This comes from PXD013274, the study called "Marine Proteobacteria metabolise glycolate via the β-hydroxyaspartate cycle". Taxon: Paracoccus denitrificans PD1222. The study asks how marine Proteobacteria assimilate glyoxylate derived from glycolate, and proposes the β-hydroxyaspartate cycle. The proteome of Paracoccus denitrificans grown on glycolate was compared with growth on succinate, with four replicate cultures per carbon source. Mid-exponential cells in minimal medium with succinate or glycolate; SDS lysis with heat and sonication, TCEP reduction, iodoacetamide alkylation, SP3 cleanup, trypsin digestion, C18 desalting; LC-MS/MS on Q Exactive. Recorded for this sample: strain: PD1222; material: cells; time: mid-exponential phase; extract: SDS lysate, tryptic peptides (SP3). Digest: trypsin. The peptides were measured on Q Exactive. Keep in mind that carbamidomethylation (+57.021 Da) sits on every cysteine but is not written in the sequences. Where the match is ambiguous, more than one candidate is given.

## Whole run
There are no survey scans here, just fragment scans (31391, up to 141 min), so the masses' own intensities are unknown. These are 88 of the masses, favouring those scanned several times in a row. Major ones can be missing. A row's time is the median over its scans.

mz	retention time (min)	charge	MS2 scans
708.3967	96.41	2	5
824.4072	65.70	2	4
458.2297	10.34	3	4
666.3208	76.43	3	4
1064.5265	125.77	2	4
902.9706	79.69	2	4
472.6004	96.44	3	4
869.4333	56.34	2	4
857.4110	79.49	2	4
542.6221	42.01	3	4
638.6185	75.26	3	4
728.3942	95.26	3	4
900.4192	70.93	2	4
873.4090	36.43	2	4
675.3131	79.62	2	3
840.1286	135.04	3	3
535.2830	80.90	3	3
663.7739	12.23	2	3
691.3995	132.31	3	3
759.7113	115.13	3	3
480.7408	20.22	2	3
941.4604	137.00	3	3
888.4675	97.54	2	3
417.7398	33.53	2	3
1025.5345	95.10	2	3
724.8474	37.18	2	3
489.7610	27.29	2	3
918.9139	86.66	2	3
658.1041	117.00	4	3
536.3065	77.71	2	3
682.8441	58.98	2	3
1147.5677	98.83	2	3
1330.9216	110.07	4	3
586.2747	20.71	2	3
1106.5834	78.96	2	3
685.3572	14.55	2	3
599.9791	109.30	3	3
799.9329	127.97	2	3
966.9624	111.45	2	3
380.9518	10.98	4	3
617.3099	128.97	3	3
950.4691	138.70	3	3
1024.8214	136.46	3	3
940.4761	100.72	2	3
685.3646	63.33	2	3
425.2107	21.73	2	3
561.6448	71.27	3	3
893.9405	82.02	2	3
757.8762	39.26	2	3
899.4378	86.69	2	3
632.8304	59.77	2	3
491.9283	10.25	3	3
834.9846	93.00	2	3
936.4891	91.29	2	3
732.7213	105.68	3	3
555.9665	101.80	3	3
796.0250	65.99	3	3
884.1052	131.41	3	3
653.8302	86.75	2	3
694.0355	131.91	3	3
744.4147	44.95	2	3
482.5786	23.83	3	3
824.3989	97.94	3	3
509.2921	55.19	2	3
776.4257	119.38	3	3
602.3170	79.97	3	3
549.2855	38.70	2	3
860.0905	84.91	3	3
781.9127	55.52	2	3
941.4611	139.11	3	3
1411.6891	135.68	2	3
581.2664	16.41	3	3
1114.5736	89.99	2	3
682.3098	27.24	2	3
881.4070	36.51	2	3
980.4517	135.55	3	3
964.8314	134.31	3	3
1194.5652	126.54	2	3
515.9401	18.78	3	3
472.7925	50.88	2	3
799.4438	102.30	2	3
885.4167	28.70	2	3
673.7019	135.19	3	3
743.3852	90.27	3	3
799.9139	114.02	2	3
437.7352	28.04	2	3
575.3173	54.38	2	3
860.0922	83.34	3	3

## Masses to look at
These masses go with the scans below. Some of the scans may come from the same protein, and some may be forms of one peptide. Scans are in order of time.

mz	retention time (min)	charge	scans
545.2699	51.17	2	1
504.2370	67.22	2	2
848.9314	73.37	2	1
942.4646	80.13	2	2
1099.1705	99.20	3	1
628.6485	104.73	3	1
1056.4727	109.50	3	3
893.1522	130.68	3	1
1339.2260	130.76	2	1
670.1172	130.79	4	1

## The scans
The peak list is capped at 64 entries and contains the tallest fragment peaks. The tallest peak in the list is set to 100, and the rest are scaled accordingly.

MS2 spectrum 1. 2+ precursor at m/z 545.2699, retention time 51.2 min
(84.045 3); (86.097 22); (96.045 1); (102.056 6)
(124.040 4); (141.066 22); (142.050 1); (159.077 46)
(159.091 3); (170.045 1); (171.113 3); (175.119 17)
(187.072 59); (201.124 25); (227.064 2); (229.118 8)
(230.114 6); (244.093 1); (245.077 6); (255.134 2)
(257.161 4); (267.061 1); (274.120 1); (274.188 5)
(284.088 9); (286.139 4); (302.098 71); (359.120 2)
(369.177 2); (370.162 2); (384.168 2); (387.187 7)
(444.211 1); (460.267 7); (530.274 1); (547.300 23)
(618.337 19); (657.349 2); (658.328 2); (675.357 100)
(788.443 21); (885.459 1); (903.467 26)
Peptide candidates:
#1 GEDLGASWVR - high
Source protein: Elongation factor G (fusA, A1B023)
Identified fragments: y6 at 675.357, b3 at 302.098, b2 at 187.072, a2 at 159.077, y8 at 903.467, int DL-28 at 201.124, y4 at 547.300, imm(L/I) at 86.097, y7 at 788.443, y5 at 618.337, y1 at 175.119, b3-18 at 284.088, int DL at 229.118, y3 at 460.267, imm(E) at 102.056, int ED at 245.077, y2 at 274.188, int DLG at 286.139, y2-17 at 257.161, imm(E-18) at 84.045, imm(W) at 159.091, int LG at 171.113, y6-17 at 658.328, y6-18 at 657.349, int ED-18 at 227.064, int SW at 274.120, y8-18 at 885.459, y4-17 at 530.274

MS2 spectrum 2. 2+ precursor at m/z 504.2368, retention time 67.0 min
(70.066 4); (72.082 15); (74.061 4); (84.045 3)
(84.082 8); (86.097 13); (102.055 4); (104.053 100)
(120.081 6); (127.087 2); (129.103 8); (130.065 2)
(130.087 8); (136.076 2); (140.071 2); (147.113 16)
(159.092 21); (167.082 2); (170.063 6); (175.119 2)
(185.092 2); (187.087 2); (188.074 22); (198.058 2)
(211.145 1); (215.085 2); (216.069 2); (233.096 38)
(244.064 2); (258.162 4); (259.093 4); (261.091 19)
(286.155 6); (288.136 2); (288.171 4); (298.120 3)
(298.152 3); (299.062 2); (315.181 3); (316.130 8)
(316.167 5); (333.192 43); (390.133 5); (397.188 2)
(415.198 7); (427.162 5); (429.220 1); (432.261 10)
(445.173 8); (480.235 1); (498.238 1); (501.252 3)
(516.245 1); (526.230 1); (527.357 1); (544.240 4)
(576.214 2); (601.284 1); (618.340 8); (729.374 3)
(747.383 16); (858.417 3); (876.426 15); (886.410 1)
Peptide candidates:
#1 MEEWVWK - high
Source protein: Elongation factor G (fusA, A1B023)
Identified fragments: imm(M) at 104.053, y2 at 333.192, a2 at 233.096, imm(W) at 159.092, b2 at 261.091, y1 at 147.113, y5 at 747.383, imm(V) at 72.082, y6 at 876.426, y3 at 432.261, int EEW at 445.173, y1-17 at 130.087, y1-18 at 129.103, y4 at 618.340, int EW at 316.130, imm(K-17) at 84.082, int EWV at 415.198, int WV at 286.155, b3 at 390.133, int EEW-18 at 427.162, y2-17 at 316.167, int EEWV at 544.240, int EE at 259.093, int WV-28 at 258.162, imm(E) at 102.055, imm(E-18) at 84.045, y6-18 at 858.417, y2-18 at 315.181, y5-18 at 729.374, int EW-18 at 298.120, int EWV-18 at 397.188, int EW-28 at 288.136, b4 at 576.214

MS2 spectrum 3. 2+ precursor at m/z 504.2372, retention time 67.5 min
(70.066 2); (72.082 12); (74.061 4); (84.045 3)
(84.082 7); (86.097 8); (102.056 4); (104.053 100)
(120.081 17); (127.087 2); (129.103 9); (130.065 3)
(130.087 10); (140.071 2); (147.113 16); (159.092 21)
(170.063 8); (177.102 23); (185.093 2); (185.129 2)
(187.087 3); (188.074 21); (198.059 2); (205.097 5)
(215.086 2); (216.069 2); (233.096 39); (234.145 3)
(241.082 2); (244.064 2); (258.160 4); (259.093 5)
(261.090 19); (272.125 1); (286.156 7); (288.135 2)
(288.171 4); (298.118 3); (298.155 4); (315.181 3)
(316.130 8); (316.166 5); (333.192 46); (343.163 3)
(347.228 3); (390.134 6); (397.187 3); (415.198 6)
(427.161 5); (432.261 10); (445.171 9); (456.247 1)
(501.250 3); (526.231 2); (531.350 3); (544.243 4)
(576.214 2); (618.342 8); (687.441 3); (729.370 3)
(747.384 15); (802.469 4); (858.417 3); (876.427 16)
Same precursor as scan 2. The peaks in common include scan 2's b3, b4, y1, y2, y3, y4, y5 and y6.
Peptide candidates:
#1 MEEWVWK - high
Source protein: Elongation factor G (fusA, A1B023)
Identified fragments: imm(M) at 104.053, y2 at 333.192, a2 at 233.096, imm(W) at 159.092, b2 at 261.090, y1 at 147.113, y6 at 876.427, y5 at 747.384, imm(V) at 72.082, y3 at 432.261, y1-17 at 130.087, y1-18 at 129.103, int EEW at 445.171, y4 at 618.342, int EW at 316.130, int WV at 286.156, imm(K-17) at 84.082, b3 at 390.134, int EWV at 415.198, y2-17 at 316.166, int EE at 259.093, int EEW-18 at 427.161, int EEWV at 544.243, imm(E) at 102.056, int WV-28 at 258.160, y5-18 at 729.370, y2-18 at 315.181, y6-18 at 858.417, int EWV-18 at 397.187, int EW-18 at 298.118, imm(E-18) at 84.045, b4 at 576.214, int EW-28 at 288.135, int EE-18 at 241.082

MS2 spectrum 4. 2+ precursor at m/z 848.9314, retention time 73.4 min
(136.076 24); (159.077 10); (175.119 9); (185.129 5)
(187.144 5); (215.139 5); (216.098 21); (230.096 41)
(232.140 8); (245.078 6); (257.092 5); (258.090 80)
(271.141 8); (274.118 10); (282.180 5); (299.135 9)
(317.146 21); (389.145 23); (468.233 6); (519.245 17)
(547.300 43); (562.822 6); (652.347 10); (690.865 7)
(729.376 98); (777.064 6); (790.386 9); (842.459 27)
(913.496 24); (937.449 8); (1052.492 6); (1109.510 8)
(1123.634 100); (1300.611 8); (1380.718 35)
Peptide candidates:
#1 TGGTPCPIALPIGAEDK - high
Source protein: Elongation factor G (fusA, A1B023)
Identified fragments: y11 at 1123.634, y7 at 729.376, int PC at 258.090, int PC-28 at 230.096, y13 at 1380.718, y8 at 842.459, y9 at 913.496, b4 at 317.146, b3 at 216.098, y5 at 519.245, int PCPIAL at 652.347, b2 at 159.077, b4-18 at 299.135, y13^2+ at 690.865, int ED at 245.078, int IA at 185.129, int PIA at 282.180

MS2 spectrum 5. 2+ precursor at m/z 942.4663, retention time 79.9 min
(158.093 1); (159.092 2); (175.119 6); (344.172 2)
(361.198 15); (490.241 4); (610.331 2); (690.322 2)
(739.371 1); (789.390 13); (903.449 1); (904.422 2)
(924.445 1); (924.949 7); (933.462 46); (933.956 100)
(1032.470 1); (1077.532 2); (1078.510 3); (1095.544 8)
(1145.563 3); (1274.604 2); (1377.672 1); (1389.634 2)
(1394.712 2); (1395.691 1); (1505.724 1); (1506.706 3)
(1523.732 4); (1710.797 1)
Peptide candidates:
#1 QPIRDELQDVAEEWR - high
Source protein: Elongation factor G (fusA, A1B023)
Identified fragments: p-17^2+ at 933.956, p-18^2+ at 933.462, y2 at 361.198, y6 at 789.390, b9 at 1095.544, y1 at 175.119, b13 at 1523.732, y3 at 490.241, b13-17 at 1506.706, b9-17 at 1078.510, y9 at 1145.563, y10 at 1274.604, b5 at 610.331, y11 at 1389.634, y2-17 at 344.172, b9-18 at 1077.532, y7 at 904.422, y5 at 690.322, imm(W) at 159.092, b12-17 at 1377.672, y8 at 1032.470, b6 at 739.371, b13-18 at 1505.724, y1-17 at 158.093

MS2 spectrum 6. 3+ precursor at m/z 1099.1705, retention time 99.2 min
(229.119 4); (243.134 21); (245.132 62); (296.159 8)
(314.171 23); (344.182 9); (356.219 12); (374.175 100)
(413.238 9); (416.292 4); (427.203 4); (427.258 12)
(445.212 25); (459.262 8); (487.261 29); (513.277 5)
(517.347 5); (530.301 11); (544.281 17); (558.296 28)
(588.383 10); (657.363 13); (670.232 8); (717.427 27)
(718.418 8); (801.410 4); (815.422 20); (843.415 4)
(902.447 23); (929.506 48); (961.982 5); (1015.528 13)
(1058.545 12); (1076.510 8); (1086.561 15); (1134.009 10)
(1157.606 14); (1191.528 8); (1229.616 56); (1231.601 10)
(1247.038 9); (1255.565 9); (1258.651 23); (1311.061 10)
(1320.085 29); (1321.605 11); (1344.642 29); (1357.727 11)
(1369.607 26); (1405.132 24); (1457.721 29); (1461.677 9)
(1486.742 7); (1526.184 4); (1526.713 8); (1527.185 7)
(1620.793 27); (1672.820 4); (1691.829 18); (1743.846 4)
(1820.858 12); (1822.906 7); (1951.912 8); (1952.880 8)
Peptide candidates:
#1 MIELAVEQDDEAMEAYLDGNEPDEATLRK - high
Source protein: Elongation factor G (fusA, A1B023)
Identified fragments: b3 at 374.175, b2 at 245.132, y11 at 1229.616, y8 at 929.506, y12 at 1344.642, b4 at 487.261, y23^2+ at 1320.085, y13 at 1457.721, b5 at 558.296, y14 at 1620.793, y6 at 717.427, y24^2+ at 1369.607, y25^2+ at 1405.132, int ELA at 314.171, int IE at 243.134, y7-17 at 815.422, y15 at 1691.829, b6 at 657.363, y9 at 1058.545, y16 at 1820.858, int IEL at 356.219, int IELA at 427.258, a5 at 530.301, y23-18^2+ at 1311.061, y5 at 588.383, y20^2+ at 1134.009, y22^2+ at 1255.565, int ELAV at 413.238, y26^2+ at 1461.677, y22-17^2+ at 1247.038, y21^2+ at 1191.528, int ELA-18 at 296.159, a4 at 459.262, y17 at 1951.912, y19^2+ at 1076.510, y4 at 517.347, int VE at 229.119, y27^2+ at 1526.184

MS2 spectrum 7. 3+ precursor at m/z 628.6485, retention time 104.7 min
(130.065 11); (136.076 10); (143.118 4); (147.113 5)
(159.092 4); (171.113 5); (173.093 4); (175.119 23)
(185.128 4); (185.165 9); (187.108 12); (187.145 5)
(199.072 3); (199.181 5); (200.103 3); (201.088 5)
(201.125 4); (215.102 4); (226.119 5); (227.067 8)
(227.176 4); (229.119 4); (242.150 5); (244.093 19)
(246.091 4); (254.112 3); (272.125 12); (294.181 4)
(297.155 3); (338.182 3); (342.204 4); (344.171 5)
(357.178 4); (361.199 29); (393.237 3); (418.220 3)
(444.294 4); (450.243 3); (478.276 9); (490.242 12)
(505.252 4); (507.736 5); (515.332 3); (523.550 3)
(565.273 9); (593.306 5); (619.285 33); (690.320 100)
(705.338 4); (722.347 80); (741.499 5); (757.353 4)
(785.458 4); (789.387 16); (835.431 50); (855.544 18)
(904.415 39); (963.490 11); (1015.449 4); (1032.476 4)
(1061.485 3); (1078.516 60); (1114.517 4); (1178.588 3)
Same neutral mass as scan 5, at another charge, but 25 min later. The peaks in common include scan 5's y1, y2, y3, y5, y6, y7 and y8.
Peptide candidates:
#1 QPIRDELQDVAEEWR - high
Source protein: Elongation factor G (fusA, A1B023)
Identified fragments: y5 at 690.320, b6-17 at 722.347, b9-17 at 1078.516, b7-17 at 835.431, y7 at 904.415, y4 at 619.285, y2 at 361.199, y1 at 175.119, int QD at 244.093, y6 at 789.387, int DV-28 at 187.108, y3 at 490.242, b8-17 at 963.490, b4-17 at 478.276, int AE at 201.088, b2 at 226.119, b5-17 at 593.306, int LQ at 242.150, y8-18^2+ at 507.736, y2-17 at 344.171, int VA at 171.113, y8 at 1032.476, imm(W) at 159.092, int VA-28 at 143.118, int LQD at 357.178, y8-17 at 1015.449, int DV at 215.102, int AE-28 at 173.093, b7-17^2+ at 418.220, b5-17^2+ at 297.155
Probable co-eluting peptide: STTINILAGLVR (2+), giving y4 at 444.294, y5 at 515.332, y7 at 741.499, y8 at 855.544

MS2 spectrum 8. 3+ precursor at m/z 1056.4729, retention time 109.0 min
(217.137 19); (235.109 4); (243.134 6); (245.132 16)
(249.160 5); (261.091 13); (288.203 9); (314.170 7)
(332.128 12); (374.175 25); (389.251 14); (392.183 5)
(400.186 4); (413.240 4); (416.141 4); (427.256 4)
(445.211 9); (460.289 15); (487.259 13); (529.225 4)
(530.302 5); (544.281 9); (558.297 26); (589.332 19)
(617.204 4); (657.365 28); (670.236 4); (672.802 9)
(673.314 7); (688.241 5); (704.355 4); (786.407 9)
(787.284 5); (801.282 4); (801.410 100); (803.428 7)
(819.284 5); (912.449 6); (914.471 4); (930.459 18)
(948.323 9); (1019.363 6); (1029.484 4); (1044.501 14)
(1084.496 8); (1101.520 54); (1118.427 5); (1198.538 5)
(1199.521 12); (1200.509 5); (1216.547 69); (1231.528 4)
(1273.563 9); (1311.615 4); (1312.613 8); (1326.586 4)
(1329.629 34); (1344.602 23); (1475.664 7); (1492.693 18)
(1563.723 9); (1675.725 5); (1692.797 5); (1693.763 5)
Against scan 6, this peptide measures about 128.09 Da lighter. Recurring here: that scan's b2, b3, b4, b5 and b6. Shifted by that mass: that scan's y4 to 389.251 (y3 here), y5 to 460.289 (y4 here), y6 to 589.332 (y5 here), y8 to 801.410 (y7 here), y9 to 930.459 (y8 here).
Peptide candidates:
#1 MIELAVEQDDEAMEAYLDGNEPDEATLR - high
Source protein: Elongation factor G (fusA, A1B023)
Identified fragments: y7 at 801.410, y11 at 1216.547, y10 at 1101.520, y12 at 1329.629, b6 at 657.365, b5 at 558.297, b3 at 374.175, b12 at 1344.602, a2 at 217.137, y5 at 589.332, y8 at 930.459, y13 at 1492.693, b2 at 245.132, y4 at 460.289, y9 at 1044.501, y3 at 389.251, int ME at 261.091, b4 at 487.259, y11-17 at 1199.521, int EAM at 332.128, b7 at 786.407, y14 at 1563.723, y2 at 288.203, b11 at 1273.563, y10-17 at 1084.496, y12-17 at 1312.613, int ELA at 314.170, int IE at 243.134, y8-18 at 912.449, b15 at 1675.725, int YLD at 392.183, y11-18 at 1198.538, a5 at 530.302, int ELAV at 413.240, y6 at 704.355, int DGNE at 416.141, b8 at 914.471, int AY at 235.109, b12-18 at 1326.586, int LDGN at 400.186, y12-18 at 1311.615, int IELA at 427.256

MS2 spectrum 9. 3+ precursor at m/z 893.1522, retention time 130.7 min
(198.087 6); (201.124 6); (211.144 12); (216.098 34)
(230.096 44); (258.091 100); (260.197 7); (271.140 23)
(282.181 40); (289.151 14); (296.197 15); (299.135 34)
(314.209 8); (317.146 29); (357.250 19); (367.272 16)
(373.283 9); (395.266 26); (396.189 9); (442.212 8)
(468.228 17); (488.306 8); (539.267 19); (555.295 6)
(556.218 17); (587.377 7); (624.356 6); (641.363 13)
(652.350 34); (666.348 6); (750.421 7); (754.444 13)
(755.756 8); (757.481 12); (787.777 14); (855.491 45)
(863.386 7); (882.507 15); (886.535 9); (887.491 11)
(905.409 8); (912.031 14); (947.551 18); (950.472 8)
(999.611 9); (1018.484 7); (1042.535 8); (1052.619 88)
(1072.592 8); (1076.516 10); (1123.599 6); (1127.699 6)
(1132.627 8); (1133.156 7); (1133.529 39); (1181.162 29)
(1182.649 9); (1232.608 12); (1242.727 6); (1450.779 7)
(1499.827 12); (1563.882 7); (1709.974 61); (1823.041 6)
Against scan 4, this peptide measures about 980.59 Da heavier. Shared peaks include that scan's b3 and b4. Moved by the same mass, divided by the ion's charge: that scan's y5 to 1499.827 (y14 here), y7 to 1709.974 (y16 here), y8 to 1823.041 (y17 here), y13^2+ to 1181.162 (y22^2+ here).
Peptide candidates:
#1 TGGTPCPIALPIGAEDKLEGIVDLIK - high
Source protein: Elongation factor G (fusA, A1B023)
Identified fragments: int PC at 258.091, y20^2+ at 1052.619, y16 at 1709.974, y16^2+ at 855.491, int PC-28 at 230.096, int PIA at 282.181, b3 at 216.098, int PCPIAL at 652.350, b4-18 at 299.135, y22^2+ at 1181.162, b4 at 317.146, int PIAL at 395.266, int PCPIA at 539.267, y18^2+ at 947.551, int PCPI at 468.228, b6-18 at 556.218, a4 at 289.151, y17^2+ at 912.031, y7 at 757.481, int PI at 211.144, y14 at 1499.827, p-17^3+ at 887.491, y3 at 373.283, y9 at 999.611, b5-18 at 396.189, y8 at 886.535, int CPIA at 442.212, y21^2+ at 1132.627, b10-18 at 950.472, y4 at 488.306, y14^2+ at 750.421, y2 at 260.197, y5 at 587.377, y17 at 1823.041, b3-18 at 198.087, y11 at 1242.727, y10 at 1127.699

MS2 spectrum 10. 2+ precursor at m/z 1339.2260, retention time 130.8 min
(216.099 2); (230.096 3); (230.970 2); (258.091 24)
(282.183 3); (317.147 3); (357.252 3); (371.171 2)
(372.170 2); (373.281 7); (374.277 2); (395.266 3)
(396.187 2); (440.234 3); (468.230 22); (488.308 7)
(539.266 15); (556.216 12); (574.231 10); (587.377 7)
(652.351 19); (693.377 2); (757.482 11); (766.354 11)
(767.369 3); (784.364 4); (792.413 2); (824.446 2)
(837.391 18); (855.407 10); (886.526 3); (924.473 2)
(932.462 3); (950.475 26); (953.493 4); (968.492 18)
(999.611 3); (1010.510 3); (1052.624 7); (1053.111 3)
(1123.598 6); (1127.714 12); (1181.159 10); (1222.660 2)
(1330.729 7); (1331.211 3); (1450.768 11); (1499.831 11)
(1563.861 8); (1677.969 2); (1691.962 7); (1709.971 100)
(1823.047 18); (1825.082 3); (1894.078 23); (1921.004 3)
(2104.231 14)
The same neutral mass as scan 9, in a different charge state and at about the same time. Shared peaks include scan 9's y8, y9, y10, y14, y16, y17, y20^2+ and y22^2+.
Peptide candidates:
#1 TGGTPCPIALPIGAEDKLEGIVDLIK - high
Source protein: Elongation factor G (fusA, A1B023)
Identified fragments: y16 at 1709.971, b10-18 at 950.475, int PC at 258.091, y18 at 1894.078, int PCPI at 468.230, int PCPIAL at 652.351, y17 at 1823.047, b10 at 968.492, b9-18 at 837.391, int PCPIA at 539.266, y20 at 2104.231, y10 at 1127.714, b6-18 at 556.216, y7 at 757.482, y14 at 1499.831, b8-18 at 766.354, b6 at 574.231, y22^2+ at 1181.159, b9 at 855.407, p-17^2+ at 1330.729, y4 at 488.308, y3 at 373.281, y20^2+ at 1052.624, y5 at 587.377, y16-18 at 1691.962, b8 at 784.364, b4 at 317.147, int PC-28 at 230.096, int PIAL at 395.266, y8 at 886.526, b19 at 1921.004, int PIA at 282.183, y9 at 999.611, b5-18 at 396.187, b3 at 216.099

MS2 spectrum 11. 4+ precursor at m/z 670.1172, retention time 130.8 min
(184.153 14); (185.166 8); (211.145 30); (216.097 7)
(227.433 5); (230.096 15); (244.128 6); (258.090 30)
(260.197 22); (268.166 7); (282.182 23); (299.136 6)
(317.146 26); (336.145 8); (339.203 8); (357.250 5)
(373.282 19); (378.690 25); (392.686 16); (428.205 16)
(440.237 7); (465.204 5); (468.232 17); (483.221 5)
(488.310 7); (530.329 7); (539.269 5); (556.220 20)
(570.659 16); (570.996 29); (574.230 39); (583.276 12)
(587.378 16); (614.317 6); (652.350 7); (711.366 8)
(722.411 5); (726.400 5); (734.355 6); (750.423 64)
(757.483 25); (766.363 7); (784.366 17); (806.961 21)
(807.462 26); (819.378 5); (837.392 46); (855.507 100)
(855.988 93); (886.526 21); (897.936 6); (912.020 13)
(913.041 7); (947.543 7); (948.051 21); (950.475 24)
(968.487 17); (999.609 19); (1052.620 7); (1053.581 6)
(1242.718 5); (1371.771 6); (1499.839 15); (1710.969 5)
The same neutral mass as scan 10, at another charge and at about the same time. The peaks in common include that scan's y3, y4, y5, y7, y8, y9, y14 and y20^2+.
Peptide candidates:
#1 TGGTPCPIALPIGAEDKLEGIVDLIK - high
Source protein: Elongation factor G (fusA, A1B023)
Identified fragments: y14^2+ at 750.423, b9-18 at 837.392, b6 at 574.230, int PI at 211.145, int PC at 258.090, y16^3+ M+1 at 570.996, b4 at 317.146, y15^2+ M+1 at 807.462, y7 at 757.483, b10-18 at 950.475, int PIA at 282.182, y2 at 260.197, y15^2+ at 806.961, y8 at 886.526, b6-18 at 556.220, y9 at 999.609, y3 at 373.282, b10 at 968.487, int PCPI at 468.232, b8 at 784.366, y5 at 587.378, y16^3+ at 570.659, int PC-28 at 230.096, y14 at 1499.839, y17^2+ at 912.020, int PIGAED at 583.276, int PIGA at 339.203, y4 at 488.310, int PIG at 268.166, b3 at 216.097, int PCPIAL at 652.350, y20^2+ at 1052.620, y18^2+ at 947.543, b8-18 at 766.363, int DK at 244.128, y12 at 1371.771, b4-18 at 299.136, int PCPIA at 539.269, y11 at 1242.718

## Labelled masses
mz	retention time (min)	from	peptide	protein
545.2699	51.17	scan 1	GEDLGASWVR	fusA
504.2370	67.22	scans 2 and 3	MEEWVWK	fusA
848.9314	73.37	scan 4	TGGTPCPIALPIGAEDK	fusA
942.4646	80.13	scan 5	QPIRDELQDVAEEWR	fusA
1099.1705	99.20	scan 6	MIELAVEQDDEAMEAYLDGNEPDEATLRK	fusA
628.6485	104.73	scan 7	QPIRDELQDVAEEWR	fusA
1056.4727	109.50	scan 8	MIELAVEQDDEAMEAYLDGNEPDEATLR	fusA
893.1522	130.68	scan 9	TGGTPCPIALPIGAEDKLEGIVDLIK	fusA
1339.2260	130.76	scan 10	TGGTPCPIALPIGAEDKLEGIVDLIK	fusA
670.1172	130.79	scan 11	TGGTPCPIALPIGAEDKLEGIVDLIK	fusA

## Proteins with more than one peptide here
- Scans 1, 2, 3, 4, 5, 6, 7, 8, 9, 10 and 11: 7 peptides of Elongation factor G (fusA, A1B023). These scans cover residues 168-225 and 228-256 of its 707 residues.